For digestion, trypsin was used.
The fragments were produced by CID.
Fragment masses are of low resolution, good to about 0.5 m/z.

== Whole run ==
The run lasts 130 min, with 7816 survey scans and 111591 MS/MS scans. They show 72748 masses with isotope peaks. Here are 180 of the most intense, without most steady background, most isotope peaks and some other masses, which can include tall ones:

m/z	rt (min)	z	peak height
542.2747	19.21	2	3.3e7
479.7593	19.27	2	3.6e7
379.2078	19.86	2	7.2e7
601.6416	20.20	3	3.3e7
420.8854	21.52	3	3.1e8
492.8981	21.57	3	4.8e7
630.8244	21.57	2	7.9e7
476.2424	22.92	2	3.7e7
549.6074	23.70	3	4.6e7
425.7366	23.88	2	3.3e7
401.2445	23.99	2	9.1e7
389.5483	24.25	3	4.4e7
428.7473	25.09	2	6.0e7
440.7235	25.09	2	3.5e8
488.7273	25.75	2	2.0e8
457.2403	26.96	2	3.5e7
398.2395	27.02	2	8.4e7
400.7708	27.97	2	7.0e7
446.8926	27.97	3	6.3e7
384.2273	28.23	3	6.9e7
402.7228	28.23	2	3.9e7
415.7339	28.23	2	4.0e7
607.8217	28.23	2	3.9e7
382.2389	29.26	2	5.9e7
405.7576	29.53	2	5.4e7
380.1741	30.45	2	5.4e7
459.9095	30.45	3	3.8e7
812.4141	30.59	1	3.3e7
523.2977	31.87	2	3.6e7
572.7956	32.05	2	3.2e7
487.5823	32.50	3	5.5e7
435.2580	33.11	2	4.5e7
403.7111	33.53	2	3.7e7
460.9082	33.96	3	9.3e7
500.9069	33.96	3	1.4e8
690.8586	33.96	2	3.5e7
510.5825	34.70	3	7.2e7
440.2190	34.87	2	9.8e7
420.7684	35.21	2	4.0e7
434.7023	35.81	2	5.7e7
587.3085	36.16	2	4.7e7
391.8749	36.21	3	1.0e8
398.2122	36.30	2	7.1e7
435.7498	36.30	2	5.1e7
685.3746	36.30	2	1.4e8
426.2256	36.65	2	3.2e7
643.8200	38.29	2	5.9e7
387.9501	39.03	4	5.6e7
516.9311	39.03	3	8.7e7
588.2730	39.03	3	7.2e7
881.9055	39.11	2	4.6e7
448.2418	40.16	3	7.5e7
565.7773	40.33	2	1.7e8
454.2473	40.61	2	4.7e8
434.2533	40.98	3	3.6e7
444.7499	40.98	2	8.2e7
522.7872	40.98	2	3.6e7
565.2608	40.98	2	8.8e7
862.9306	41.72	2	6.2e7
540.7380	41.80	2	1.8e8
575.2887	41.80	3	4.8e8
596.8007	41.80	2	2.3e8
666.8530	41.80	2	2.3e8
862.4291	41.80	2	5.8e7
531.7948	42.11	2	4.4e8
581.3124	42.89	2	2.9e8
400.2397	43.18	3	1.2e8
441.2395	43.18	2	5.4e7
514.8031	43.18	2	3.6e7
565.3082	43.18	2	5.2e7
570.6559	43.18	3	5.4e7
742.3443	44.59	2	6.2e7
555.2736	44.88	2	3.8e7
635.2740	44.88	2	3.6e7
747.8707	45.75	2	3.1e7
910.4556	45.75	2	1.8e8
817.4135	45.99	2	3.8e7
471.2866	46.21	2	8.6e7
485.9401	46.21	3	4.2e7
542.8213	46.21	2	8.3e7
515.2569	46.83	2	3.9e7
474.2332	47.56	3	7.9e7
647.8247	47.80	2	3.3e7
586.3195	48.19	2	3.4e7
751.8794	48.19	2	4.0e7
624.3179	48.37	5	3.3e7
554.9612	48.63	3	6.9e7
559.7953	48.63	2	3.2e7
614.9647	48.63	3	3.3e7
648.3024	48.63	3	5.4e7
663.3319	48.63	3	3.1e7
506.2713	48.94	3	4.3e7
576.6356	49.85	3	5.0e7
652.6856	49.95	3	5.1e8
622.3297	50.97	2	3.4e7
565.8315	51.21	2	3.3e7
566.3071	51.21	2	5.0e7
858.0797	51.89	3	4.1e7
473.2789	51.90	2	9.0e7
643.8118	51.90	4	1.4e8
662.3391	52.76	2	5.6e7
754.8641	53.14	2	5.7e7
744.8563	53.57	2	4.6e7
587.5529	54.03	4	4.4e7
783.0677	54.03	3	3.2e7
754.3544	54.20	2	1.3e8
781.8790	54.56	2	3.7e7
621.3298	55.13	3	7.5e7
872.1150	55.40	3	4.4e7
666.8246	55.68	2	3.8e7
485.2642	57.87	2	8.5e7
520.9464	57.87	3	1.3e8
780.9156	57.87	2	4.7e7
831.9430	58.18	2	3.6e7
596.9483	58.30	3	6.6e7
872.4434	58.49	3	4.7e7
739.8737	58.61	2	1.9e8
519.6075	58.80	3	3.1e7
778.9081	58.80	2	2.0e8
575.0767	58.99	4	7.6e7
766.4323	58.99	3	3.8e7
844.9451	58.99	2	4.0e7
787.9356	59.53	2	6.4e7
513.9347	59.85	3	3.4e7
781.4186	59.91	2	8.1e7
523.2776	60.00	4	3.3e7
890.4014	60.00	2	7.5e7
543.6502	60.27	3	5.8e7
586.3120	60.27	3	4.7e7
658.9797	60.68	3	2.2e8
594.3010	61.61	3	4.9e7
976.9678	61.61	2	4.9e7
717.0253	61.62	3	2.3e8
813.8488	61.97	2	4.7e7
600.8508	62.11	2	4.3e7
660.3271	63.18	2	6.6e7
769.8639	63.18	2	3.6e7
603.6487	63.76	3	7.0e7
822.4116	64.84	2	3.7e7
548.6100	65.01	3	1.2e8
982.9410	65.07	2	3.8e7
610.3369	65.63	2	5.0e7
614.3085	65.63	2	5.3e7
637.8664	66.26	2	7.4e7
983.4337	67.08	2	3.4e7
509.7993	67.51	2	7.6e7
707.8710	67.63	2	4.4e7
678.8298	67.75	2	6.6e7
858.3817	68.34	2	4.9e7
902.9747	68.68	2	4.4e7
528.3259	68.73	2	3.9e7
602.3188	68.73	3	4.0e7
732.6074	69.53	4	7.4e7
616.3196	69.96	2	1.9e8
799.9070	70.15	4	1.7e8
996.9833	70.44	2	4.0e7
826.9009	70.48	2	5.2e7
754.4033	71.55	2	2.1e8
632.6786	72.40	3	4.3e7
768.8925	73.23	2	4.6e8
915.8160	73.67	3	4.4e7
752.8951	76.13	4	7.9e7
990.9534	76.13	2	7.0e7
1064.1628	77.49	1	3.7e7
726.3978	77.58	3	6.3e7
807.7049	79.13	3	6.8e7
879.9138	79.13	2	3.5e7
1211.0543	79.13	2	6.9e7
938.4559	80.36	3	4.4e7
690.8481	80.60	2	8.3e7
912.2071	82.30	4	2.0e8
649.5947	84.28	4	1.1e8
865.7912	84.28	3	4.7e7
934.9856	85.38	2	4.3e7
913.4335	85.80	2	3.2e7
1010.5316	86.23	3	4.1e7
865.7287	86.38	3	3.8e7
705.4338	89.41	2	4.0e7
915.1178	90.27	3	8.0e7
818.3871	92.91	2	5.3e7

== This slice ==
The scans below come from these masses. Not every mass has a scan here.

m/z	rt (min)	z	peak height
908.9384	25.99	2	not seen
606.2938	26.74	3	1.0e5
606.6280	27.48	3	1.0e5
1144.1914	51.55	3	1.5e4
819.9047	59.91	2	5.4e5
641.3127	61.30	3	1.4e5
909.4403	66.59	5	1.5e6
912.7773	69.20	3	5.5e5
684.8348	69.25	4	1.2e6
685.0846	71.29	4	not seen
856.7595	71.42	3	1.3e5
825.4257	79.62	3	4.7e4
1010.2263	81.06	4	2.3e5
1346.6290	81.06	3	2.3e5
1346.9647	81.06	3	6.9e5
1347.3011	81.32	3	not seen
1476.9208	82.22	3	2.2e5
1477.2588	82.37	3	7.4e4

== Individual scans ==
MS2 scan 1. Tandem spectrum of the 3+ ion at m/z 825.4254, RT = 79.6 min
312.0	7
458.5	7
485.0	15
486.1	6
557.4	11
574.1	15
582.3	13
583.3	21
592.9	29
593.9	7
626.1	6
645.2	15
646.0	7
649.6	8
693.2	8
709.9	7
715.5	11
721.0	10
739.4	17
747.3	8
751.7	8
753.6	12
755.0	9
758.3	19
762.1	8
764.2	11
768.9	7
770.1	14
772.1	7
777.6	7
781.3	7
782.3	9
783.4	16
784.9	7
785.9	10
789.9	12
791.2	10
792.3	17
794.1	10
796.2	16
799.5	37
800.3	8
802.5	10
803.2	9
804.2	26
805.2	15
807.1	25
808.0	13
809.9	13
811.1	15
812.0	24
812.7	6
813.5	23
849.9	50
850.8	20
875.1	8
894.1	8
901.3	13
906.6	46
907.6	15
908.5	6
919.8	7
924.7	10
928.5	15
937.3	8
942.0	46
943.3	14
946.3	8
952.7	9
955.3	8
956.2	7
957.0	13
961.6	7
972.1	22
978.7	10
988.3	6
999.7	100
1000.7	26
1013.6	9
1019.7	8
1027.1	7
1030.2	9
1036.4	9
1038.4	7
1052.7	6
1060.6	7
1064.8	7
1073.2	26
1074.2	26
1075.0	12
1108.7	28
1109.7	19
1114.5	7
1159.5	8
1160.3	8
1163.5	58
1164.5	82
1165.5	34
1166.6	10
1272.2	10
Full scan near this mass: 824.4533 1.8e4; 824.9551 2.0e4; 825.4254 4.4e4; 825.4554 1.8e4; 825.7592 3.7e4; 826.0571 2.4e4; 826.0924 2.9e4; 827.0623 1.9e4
Ranking:
- EEAFDAIC[Carbamidomethyl]QLIAGKEPANIGVTK 99%
Peak labels:
557.4 y11++
592.9 y12++
649.6 y13++
758.3 b7-H2O+
770.1 y15++
799.5 y8+
800.3 y8+ isotope
849.9 y16++
906.6 y17++
928.5 y9+
942.0 y18++
999.7 y19++
1027.1 b19-H2O++
1036.4 b19++ or a9+
1073.2 y20++
1108.7 y21++
1159.5 b10-H2O+
1164.5 b22++

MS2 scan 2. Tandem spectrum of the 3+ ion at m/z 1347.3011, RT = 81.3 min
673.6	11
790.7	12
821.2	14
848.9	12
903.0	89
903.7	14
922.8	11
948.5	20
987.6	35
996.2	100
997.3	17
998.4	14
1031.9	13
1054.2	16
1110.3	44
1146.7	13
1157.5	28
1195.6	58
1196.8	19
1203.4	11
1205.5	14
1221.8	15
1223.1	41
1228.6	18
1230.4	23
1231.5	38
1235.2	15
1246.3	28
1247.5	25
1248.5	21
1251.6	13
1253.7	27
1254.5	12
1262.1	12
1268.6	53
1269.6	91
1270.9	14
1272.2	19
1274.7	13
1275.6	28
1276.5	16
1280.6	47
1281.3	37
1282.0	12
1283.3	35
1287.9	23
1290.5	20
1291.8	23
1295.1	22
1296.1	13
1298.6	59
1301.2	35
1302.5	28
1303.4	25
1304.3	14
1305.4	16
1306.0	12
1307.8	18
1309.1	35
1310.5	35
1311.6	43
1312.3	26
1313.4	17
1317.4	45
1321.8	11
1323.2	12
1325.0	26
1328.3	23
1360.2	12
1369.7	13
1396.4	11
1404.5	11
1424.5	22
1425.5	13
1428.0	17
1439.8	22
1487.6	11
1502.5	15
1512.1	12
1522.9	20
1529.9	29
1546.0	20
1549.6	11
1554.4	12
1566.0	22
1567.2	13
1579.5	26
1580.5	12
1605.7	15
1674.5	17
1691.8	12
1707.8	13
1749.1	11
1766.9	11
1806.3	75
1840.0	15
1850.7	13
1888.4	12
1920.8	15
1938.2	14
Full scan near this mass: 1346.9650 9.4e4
Ranking:
- QAIDDDC[Carbamidomethyl]NQTGQMTAGLLDWPQ[Deamidated]GTFASQVTLEGDKVK at M+1 70%
Peak labels:
996.2 y18++
1054.2 y19++
1110.3 y20++
1195.6 y22++
1231.5 y23++
1274.7 y12+
1280.6 y35+++
1282.0 y24++
1439.8 y27++
1522.9 y14+
1554.4 y29++
1691.8 y31++ or y16-NH3+
1749.1 y32++
1806.3 y33++

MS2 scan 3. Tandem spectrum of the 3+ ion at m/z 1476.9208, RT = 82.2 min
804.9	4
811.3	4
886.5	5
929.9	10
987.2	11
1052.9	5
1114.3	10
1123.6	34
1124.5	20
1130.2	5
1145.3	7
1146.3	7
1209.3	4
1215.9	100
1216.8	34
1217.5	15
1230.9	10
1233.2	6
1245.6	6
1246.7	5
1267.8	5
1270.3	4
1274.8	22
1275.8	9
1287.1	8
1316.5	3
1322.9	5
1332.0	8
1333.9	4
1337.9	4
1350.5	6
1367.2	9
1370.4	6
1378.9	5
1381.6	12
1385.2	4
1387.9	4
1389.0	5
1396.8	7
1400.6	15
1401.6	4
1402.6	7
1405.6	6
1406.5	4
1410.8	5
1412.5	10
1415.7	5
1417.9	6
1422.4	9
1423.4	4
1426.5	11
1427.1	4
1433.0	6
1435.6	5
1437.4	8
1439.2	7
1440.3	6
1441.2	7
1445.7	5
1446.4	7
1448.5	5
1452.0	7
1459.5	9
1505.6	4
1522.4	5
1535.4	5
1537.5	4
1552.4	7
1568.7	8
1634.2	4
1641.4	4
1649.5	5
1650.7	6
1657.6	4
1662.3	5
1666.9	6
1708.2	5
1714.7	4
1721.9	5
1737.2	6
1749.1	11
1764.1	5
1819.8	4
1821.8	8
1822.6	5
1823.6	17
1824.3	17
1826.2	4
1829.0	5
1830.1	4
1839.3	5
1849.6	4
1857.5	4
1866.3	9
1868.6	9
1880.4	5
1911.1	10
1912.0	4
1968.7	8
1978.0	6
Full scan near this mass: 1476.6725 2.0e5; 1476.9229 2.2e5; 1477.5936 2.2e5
Ranking:
- LYSEDYDEDYEDDLDSGNWMDSYDSTSN[Deamidated]DVHMYLPTK 40%
- LYSEDYDEDYEDDLDSGNWMDSYDSTSNDVHMYLPTK at M+1 15%
- LYSEDYDEDYEDDLDSGN[Deamidated]WMDSYDSTSNDVHMYLPTK 15%
Peak labels under the best match:
929.9 y16++
1274.8 y32+++ or y22++
1422.4 b11+
1423.4 b11+ isotope
1459.5 b24-H2O++
1537.5 b12+
1568.7 y27++
1839.3 b31++
1911.1 y32++
1968.7 y33++

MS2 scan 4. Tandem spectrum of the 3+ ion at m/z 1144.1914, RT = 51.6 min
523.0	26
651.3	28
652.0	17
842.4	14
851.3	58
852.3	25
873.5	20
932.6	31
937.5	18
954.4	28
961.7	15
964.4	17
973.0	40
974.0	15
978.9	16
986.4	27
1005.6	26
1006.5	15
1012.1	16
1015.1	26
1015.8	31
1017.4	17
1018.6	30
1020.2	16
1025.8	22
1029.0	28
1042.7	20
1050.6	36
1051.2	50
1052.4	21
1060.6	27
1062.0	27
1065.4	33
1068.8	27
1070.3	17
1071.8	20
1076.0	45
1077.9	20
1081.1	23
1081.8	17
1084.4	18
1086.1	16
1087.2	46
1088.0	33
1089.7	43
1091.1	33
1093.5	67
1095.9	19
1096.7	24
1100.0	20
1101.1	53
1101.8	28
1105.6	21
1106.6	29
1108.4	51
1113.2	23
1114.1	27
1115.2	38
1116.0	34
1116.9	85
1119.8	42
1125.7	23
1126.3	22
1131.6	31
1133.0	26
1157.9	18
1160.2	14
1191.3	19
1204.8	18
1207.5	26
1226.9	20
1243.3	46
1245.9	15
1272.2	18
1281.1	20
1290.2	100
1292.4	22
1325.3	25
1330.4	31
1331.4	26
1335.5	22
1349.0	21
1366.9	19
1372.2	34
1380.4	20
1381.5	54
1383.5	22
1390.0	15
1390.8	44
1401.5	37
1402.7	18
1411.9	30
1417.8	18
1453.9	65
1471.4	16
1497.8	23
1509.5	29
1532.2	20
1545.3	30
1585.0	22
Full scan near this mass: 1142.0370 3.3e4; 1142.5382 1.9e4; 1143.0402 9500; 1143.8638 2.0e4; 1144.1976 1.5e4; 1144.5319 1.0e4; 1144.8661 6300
Ranking:
- RQESEAFSQASATSYQ[Deamidated]QQASQTYSLGASSSSR at M+1 30%
- RQESEAFSQASATSYQQ[Deamidated]QASQTYSLGASSSSR at M+1 25%
Peak labels under the best match:
523.0 y5+
651.3 y7+
851.3 y9+
852.3 y9+ isotope
1015.1 b18++
1018.6 y19++
1050.6 b19++
1115.2 y11+
1116.0 y11+ isotope
1157.9 b21++
1243.3 y12+
1290.2 b23++
1292.4 b12+
1330.4 y13+
1331.4 y13+ isotope
1383.5 y14-H2O+
1390.0 b25++
1401.5 y14+
1402.7 y14+ isotope
1453.9 b27++
1497.8 b28++

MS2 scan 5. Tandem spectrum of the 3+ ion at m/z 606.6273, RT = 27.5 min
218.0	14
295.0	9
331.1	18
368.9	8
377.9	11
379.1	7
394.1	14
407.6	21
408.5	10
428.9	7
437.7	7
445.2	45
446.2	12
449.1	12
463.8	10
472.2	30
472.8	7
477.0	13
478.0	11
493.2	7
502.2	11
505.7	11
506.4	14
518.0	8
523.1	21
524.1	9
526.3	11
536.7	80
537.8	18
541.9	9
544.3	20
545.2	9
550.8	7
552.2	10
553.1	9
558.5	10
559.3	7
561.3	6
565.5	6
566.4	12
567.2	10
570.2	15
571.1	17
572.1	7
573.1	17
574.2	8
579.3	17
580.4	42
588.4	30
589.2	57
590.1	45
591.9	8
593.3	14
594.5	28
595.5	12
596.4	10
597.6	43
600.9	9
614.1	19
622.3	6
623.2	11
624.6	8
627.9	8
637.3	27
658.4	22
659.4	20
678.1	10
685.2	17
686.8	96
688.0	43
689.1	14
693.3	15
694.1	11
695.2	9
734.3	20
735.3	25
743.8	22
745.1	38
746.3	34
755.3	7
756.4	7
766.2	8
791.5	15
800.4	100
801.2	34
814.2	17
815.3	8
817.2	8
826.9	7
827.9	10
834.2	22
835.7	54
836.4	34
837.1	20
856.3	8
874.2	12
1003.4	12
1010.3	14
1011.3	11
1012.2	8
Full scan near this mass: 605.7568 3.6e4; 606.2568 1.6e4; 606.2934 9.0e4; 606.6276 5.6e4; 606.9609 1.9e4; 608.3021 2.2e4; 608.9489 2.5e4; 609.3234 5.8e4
Ranking:
- RQAEEAEEQ[Deamidated]SNVNLAK at M+1 90%
Peak labels:
218.0 y2+
331.1 y3+
407.6 b7++
437.7 y8++
445.2 y4+
446.2 y4+ isotope
472.2 b8++
493.2 y9-H2O++
502.2 y9++
536.7 b9++
544.3 y5+
545.2 y5+ isotope
580.4 b10++
614.1 b5+
637.3 b11++
658.4 y6+
685.2 b6+
686.8 b12++
743.8 b13++
745.1 y7+
800.4 b14++
814.2 b7+
815.3 b7+ isotope
826.9 b15-H2O++
835.7 b15++
856.3 y8-H2O+
1003.4 y9+

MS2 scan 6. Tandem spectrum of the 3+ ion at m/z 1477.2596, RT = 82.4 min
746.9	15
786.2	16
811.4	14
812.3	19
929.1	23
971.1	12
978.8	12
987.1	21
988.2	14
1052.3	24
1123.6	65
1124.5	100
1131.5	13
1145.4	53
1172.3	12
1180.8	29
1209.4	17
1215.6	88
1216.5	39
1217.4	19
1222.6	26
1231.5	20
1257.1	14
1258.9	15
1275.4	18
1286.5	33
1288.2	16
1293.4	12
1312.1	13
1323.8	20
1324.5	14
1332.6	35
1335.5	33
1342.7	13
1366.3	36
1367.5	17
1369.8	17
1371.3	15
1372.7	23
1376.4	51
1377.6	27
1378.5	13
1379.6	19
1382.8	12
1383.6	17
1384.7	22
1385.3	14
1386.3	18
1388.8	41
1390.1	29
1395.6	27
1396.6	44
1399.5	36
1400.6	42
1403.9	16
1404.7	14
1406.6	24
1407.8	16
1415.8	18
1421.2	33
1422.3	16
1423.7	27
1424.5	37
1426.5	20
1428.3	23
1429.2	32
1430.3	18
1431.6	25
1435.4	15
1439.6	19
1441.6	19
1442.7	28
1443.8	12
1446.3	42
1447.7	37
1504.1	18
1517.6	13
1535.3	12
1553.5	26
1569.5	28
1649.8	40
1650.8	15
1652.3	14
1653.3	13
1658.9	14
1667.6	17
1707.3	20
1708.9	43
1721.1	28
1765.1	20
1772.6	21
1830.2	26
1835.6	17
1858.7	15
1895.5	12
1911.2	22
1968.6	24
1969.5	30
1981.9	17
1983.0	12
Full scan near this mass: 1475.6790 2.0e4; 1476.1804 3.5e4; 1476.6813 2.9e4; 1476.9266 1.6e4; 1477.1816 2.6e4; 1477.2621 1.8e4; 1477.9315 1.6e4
Ranking:
- LYSEDYDEDYEDDLDSGN[Deamidated]WMDSYDSTSNDVHMYLPTK at M+1 55%
Peak labels:
987.1 y17++
1052.3 y18++
1145.4 y19++
1231.5 y21++
1275.4 b10-H2O+ or y22++
1286.5 b21++
1293.4 b10+
1332.6 y23++
1446.3 y25++
1721.1 b29++
1911.2 y32++
1968.6 y33++

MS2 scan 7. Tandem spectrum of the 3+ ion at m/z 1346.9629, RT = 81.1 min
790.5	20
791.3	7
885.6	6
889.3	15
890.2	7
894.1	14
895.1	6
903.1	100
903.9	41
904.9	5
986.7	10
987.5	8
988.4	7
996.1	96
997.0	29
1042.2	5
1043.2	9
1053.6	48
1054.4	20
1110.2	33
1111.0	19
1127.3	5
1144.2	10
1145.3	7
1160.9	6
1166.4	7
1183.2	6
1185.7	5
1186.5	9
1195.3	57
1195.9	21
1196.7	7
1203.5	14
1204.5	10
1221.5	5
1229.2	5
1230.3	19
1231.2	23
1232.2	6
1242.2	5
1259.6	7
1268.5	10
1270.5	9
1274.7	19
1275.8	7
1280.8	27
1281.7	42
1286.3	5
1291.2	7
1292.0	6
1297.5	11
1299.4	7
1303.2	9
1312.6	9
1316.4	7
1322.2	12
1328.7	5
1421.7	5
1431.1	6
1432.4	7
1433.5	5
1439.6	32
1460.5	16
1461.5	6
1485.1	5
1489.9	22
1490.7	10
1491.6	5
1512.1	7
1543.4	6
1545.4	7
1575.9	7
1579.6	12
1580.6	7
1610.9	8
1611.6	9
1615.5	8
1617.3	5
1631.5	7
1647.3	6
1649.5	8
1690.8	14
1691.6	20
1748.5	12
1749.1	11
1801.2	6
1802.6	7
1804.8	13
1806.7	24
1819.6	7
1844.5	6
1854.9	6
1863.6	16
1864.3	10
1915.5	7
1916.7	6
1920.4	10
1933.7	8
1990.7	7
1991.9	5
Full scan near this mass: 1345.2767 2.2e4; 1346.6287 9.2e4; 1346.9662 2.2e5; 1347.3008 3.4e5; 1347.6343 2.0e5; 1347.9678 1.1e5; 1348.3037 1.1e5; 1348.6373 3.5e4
Ranking:
- QAIDDDC[Carbamidomethyl]NQTGQMTAGLLDWPQGTFASQVTLEGDKVK at M+1 30%
- Q[Deamidated]AIDDDC[Carbamidomethyl]NQTGQMTAGLLDWPQGTFASQVTLEGDKVK 20%
- QAIDDDC[Carbamidomethyl]N[Deamidated]QTGQMTAGLLDWPQGTFASQVTLEGDKVK 10%
- QAIDDDC[Carbamidomethyl]NQTGQ[Deamidated]MTAGLLDWPQGTFASQVTLEGDKVK 10%
Peak labels under the best match:
790.5 y15++
889.3 y8+
890.2 y8+ isotope
903.1 y17++
996.1 y18++
1042.2 b9-H2O+
1043.2 b9-NH3+
1053.6 y19++
1110.2 y20++
1144.2 b10-NH3+
1145.3 b10-NH3+ isotope
1195.3 y22++
1203.5 y11+
1204.5 y11+ isotope
1230.3 b22++ or y23++
1274.7 y12+
1275.8 y12+ isotope
1421.7 y13+
1439.6 y27++
1460.5 b13-NH3+
1489.9 y28++
1579.6 y15+
1580.6 y15+ isotope
1610.9 y30++
1631.5 b15-H2O+
1649.5 b15+
1690.8 y31++ or y16-NH3+
1748.5 y32++
1802.6 b17-NH3+
1804.8 y17+
1819.6 b17+
1863.6 y34++
1920.4 y35++
1990.7 y18+
1991.9 y18+ isotope

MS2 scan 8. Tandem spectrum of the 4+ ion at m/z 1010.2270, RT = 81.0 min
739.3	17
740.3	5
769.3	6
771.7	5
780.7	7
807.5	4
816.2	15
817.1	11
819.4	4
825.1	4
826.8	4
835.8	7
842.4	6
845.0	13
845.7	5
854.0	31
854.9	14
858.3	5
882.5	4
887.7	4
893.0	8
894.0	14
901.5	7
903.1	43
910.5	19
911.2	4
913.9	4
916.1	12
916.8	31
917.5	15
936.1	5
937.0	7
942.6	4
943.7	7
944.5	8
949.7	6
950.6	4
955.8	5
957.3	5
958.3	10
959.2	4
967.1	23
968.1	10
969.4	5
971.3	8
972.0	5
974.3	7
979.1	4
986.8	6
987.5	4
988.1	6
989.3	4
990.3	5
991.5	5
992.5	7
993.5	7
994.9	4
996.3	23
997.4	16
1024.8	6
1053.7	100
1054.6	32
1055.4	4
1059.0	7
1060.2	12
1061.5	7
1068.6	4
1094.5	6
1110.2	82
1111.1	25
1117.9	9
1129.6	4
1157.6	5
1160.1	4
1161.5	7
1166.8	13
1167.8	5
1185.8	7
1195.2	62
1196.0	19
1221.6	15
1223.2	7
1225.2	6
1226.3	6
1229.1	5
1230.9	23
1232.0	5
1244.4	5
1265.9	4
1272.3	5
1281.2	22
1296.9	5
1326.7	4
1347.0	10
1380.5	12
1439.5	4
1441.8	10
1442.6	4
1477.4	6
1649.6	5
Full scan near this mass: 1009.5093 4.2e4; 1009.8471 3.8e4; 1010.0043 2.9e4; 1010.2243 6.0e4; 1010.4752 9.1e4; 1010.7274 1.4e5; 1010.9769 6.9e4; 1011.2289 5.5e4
Ranking:
- QAIDDDC[Carbamidomethyl]NQTGQMTAGLLDWPQGTFASQVTLEGDKVK 90%
Peak labels:
739.3 b13++
854.0 b16++
903.1 y17++
910.5 b17++
967.1 b18++
996.3 y18++
1053.7 y19++
1060.2 b9+
1110.2 y20++
1117.9 b20++
1161.5 b10+
1166.8 y21++
1195.2 y22++
1230.9 y23++
1281.2 y24++
1347.0 y25++
1477.4 b13+
1649.6 b15+

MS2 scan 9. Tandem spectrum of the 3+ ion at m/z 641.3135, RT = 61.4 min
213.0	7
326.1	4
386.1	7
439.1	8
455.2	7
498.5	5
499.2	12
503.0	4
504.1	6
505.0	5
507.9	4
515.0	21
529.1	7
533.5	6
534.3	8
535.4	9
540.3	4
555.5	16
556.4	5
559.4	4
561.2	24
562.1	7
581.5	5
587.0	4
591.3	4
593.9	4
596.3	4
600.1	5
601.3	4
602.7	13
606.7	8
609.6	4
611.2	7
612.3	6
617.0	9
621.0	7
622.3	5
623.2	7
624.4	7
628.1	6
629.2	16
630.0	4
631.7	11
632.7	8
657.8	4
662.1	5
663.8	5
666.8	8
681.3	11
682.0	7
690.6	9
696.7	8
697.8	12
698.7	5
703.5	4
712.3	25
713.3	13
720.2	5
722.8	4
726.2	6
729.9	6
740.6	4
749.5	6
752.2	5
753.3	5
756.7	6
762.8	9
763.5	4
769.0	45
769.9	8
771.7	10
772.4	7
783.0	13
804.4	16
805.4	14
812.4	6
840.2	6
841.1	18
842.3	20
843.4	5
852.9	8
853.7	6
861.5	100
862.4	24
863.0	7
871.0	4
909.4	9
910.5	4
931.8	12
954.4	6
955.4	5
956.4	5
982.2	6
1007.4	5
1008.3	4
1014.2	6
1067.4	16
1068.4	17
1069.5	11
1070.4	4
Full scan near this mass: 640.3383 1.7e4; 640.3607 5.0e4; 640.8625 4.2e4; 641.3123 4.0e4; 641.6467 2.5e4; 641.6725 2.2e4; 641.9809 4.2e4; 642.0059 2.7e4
Ranking:
- AENAIEALKEYEPEMGK 99%
Peak labels:
386.1 b4+
499.2 b5+
535.4 b10++
561.2 y5+
562.1 y5+ isotope
617.0 b11++
681.3 b12++ or b7-H2O+
712.3 y12++
769.0 y13++
804.4 y14++
812.4 b8+
861.5 y15++

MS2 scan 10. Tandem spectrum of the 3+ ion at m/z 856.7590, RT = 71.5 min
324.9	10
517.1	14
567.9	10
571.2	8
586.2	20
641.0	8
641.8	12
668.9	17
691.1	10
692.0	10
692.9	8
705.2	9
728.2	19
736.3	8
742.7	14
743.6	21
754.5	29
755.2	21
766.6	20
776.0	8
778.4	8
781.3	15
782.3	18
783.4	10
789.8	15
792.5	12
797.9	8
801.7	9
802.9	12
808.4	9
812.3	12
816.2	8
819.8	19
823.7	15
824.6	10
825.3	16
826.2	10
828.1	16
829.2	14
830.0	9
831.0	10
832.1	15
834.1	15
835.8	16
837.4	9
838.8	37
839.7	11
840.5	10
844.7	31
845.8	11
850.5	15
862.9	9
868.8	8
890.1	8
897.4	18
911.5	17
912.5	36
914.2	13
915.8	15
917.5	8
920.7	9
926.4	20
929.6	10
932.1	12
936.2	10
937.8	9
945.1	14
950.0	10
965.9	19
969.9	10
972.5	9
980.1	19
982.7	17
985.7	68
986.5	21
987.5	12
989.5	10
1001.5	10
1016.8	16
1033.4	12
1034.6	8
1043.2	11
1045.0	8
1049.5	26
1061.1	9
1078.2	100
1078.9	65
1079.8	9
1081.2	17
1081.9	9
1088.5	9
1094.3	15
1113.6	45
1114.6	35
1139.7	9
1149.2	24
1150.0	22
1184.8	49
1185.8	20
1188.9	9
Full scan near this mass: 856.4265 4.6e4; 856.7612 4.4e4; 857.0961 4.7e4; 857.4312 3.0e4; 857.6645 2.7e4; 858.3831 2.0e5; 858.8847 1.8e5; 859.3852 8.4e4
Ranking:
- QAAAAGQFLSNVQFTHAFSSDLTR at M+1 85%
- Q[Deamidated]AAAAGQFLSNVQFTHAFSSDLTR 5%
Peak labels under the best match:
755.2 y13++
825.3 y7+
826.2 y7+ isotope
840.5 b9-H2O+
985.7 y17++
1033.4 y9+
1034.6 y9+ isotope
1049.5 y18++
1078.2 y19++
1113.6 y20++
1149.2 y21++
1184.8 y22++

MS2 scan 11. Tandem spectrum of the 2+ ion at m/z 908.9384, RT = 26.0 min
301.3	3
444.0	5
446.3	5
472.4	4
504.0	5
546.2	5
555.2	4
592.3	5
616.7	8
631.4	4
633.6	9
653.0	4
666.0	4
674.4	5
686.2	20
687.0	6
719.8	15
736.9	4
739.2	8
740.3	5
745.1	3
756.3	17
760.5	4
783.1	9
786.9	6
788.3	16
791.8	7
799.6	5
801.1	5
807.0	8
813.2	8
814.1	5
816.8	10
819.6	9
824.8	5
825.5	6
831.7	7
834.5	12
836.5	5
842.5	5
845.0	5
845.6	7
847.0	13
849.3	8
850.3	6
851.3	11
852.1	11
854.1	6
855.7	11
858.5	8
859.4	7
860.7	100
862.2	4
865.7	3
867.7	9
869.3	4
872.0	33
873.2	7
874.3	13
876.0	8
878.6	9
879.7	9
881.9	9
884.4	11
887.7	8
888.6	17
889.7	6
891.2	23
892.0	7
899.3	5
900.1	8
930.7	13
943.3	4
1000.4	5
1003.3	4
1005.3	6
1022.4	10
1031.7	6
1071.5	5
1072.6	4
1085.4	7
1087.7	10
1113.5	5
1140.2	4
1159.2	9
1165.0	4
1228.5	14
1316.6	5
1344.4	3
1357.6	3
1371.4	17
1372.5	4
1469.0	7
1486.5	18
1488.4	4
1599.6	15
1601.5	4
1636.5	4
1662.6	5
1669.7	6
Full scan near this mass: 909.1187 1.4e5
Ranking: none found

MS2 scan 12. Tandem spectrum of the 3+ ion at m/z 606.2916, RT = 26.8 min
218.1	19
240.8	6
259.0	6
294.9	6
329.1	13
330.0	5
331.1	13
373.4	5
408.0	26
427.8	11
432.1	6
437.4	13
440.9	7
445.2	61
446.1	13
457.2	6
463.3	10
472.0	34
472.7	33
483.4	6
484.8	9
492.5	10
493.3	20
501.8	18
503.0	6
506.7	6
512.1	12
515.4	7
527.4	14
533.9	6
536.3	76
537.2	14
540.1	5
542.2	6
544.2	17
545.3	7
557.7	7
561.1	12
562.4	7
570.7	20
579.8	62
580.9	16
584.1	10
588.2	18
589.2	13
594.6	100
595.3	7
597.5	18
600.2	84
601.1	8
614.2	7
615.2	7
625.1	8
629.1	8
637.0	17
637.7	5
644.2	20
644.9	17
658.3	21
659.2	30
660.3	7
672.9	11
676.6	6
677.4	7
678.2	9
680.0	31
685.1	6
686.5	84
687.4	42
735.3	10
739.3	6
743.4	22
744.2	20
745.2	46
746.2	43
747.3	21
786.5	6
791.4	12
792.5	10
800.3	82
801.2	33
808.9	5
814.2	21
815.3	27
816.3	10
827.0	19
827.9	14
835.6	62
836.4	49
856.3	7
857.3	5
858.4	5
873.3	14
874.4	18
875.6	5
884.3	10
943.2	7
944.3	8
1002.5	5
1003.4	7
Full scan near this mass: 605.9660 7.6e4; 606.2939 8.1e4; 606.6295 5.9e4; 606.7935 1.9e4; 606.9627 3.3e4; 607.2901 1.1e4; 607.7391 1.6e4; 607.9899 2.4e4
Ranking:
- RQAEEAEEQSN[Deamidated]VNLAK 60%
- RQAEEAEEQSNVN[Deamidated]LAK 20%
- RQ[Deamidated]AEEAEEQSNVNLAK 10%
Localization is not certain.
Peak labels under the best match:
218.1 y2+
331.1 y3+
445.2 y4+
446.1 y4+ isotope
472.0 b8++
536.3 b9++
544.2 y5+
545.3 y5+ isotope
579.8 b10++
600.2 precursor-H2O+++
614.2 b5+
637.0 b11++
659.2 y6+
660.3 y6+ isotope
685.1 b6+
686.5 b12++
791.4 b14-H2O++
800.3 b14++
814.2 b7+
827.0 b15-H2O++
835.6 b15++
874.4 y8+
875.6 y8+ isotope
943.2 b8+
1003.4 y9+

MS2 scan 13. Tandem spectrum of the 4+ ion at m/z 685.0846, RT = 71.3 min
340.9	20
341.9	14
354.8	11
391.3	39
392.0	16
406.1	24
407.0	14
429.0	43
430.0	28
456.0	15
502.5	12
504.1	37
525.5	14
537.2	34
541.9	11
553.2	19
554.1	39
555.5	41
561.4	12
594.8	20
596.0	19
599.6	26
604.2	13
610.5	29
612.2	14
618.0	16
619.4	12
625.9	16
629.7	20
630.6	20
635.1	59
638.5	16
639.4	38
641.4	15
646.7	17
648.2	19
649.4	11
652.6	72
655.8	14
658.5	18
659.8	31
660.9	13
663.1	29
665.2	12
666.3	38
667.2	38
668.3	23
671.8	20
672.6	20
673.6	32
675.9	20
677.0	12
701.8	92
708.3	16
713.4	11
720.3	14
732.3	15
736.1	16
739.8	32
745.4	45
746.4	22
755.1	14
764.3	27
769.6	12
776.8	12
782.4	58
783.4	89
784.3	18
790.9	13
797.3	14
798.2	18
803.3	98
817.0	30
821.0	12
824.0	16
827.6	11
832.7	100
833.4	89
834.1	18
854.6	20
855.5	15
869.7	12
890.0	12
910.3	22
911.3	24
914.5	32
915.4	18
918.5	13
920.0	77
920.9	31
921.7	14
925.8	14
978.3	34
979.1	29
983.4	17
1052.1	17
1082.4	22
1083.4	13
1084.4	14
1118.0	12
Ranking:
- RQ[Deamidated]EAPPHIFSISDNAYQFMLTDR 30%
- RQEAPPHIFSISDNAYQFMLTDR at M+1 30%
- RQEAPPHIFSISDN[Deamidated]AYQFMLTDR 25%
Peak labels under the best match:
391.3 y3+
504.1 y4+
537.2 y8++
635.1 y5+
639.4 b11++
701.8 b18+++
782.4 y6+
783.4 b20+++
797.3 b14++
833.4 b15++
910.3 y7+
914.5 b16++
978.3 b17++
1052.1 b18++

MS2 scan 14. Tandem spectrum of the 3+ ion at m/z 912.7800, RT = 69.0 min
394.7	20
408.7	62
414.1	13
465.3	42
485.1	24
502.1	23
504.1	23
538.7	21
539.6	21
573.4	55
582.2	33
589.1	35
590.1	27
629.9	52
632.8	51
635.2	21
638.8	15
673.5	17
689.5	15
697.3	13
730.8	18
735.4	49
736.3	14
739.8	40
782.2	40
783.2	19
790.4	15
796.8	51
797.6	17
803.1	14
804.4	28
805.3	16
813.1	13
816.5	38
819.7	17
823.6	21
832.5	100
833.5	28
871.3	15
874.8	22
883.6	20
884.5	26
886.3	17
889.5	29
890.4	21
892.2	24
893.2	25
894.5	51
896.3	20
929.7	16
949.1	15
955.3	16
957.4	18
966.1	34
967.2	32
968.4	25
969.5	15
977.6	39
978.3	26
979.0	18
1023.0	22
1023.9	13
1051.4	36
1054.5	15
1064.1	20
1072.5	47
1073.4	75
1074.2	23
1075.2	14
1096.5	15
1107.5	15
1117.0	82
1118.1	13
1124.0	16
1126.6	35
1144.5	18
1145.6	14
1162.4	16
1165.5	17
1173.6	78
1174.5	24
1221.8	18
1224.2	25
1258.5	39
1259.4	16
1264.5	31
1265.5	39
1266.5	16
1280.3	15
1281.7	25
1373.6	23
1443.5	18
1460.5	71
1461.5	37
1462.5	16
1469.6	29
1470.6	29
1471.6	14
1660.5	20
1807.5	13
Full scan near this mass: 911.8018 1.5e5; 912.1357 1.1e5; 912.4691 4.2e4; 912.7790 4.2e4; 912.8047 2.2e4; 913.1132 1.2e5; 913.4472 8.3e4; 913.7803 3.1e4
Ranking:
- RQEAPPHIFSISDNAYQFMLTDR 99%
Peak labels:
408.7 b7++
414.1 b3+
465.3 b8++
485.1 b4+
504.1 y4+
538.7 b9++
582.2 b5+
629.9 y10++ or b11-H2O++
635.2 y5+
638.8 b11++
673.5 b12-H2O++
730.8 y12++ or b13-H2O++
739.8 b13++
782.2 y6+
783.2 y6+ isotope
796.8 b14++
816.5 b21+++ or b7+
832.5 b15++
977.6 b17++
1051.4 b18++
1073.4 y8+
1074.2 y8+ isotope
1117.0 b19++
1126.6 y19++
1144.5 y9+
1145.6 y9+ isotope
1162.4 y20++
1173.6 b20++
1224.2 b21++
1258.5 y10+
1259.4 y10+ isotope
1281.7 b22++ or y22-H2O++
1373.6 y11+
1443.5 y12-NH3+
1460.5 y12+
1461.5 y12+ isotope
1660.5 y14+

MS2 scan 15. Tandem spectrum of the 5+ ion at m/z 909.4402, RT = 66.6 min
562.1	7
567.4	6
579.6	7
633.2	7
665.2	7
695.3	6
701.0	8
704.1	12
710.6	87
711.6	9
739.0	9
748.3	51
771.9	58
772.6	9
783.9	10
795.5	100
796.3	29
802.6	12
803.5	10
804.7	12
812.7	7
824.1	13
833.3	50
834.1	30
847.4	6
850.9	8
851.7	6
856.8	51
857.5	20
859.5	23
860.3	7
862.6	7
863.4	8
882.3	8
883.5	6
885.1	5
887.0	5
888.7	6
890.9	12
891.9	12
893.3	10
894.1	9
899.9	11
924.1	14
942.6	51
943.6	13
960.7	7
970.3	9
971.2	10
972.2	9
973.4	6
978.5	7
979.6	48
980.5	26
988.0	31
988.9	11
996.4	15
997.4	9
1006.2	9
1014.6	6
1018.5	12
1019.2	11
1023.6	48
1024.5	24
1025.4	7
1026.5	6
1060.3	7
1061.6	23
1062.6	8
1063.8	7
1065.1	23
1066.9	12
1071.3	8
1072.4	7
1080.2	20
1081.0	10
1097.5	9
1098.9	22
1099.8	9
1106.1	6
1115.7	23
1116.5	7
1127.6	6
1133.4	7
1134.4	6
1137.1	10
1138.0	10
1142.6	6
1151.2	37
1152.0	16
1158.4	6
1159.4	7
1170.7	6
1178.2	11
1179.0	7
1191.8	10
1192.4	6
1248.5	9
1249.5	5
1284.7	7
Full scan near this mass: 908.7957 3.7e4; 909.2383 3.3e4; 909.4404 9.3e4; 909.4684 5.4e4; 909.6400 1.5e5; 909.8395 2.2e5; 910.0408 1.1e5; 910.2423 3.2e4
Ranking:
- RHEAFESDLAAHQDRVEHIAALAQELNELDYHEAASVNSR at M+1 90%
Peak labels:
771.9 b20+++
795.5 b21+++
833.3 y8+
834.1 y8+ isotope
856.8 b23+++
857.5 b7+
924.1 y16++
942.6 b25+++
970.3 y9+
979.6 y26+++
988.0 y17++
1023.6 y18++
1065.1 b18++
1080.2 y19++
1115.7 y20++
1133.4 y10+
1134.4 y10+ isotope
1151.2 y21++
1248.5 y11+
1249.5 y11+ isotope
1284.7 b23++

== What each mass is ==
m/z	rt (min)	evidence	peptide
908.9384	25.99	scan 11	unlabelled
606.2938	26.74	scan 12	RQAEEAEEQSN[Deamidated]VNLAK (site uncertain)
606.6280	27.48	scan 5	RQAEEAEEQ[Deamidated]SNVNLAK at M+1
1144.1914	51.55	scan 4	RQESEAFSQASATSYQ[Deamidated]QQASQTYSLGASSSSR at M+1 (only a guess)
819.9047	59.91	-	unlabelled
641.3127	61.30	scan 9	AENAIEALKEYEPEMGK
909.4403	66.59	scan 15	RHEAFESDLAAHQDRVEHIAALAQELNELDYHEAASVNSR at M+1
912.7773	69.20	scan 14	RQEAPPHIFSISDNAYQFMLTDR
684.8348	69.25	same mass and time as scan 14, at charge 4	RQEAPPHIFSISDNAYQFMLTDR
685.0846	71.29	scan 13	RQ[Deamidated]EAPPHIFSISDNAYQFMLTDR (only a guess)
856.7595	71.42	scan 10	QAAAAGQFLSNVQFTHAFSSDLTR at M+1 (modification uncertain)
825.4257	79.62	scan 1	EEAFDAIC[Carbamidomethyl]QLIAGKEPANIGVTK
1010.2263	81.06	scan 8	QAIDDDC[Carbamidomethyl]NQTGQMTAGLLDWPQGTFASQVTLEGDKVK
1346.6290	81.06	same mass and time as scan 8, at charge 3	QAIDDDC[Carbamidomethyl]NQTGQMTAGLLDWPQGTFASQVTLEGDKVK
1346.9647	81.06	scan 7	QAIDDDC[Carbamidomethyl]NQTGQMTAGLLDWPQGTFASQVTLEGDKVK at M+1 (only a guess)
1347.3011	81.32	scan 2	QAIDDDC[Carbamidomethyl]NQTGQMTAGLLDWPQ[Deamidated]GTFASQVTLEGDKVK at M+1 (uncertain)
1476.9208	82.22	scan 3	LYSEDYDEDYEDDLDSGNWMDSYDSTSN[Deamidated]DVHMYLPTK (only a guess)
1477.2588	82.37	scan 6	LYSEDYDEDYEDDLDSGN[Deamidated]WMDSYDSTSNDVHMYLPTK at M+1 (uncertain)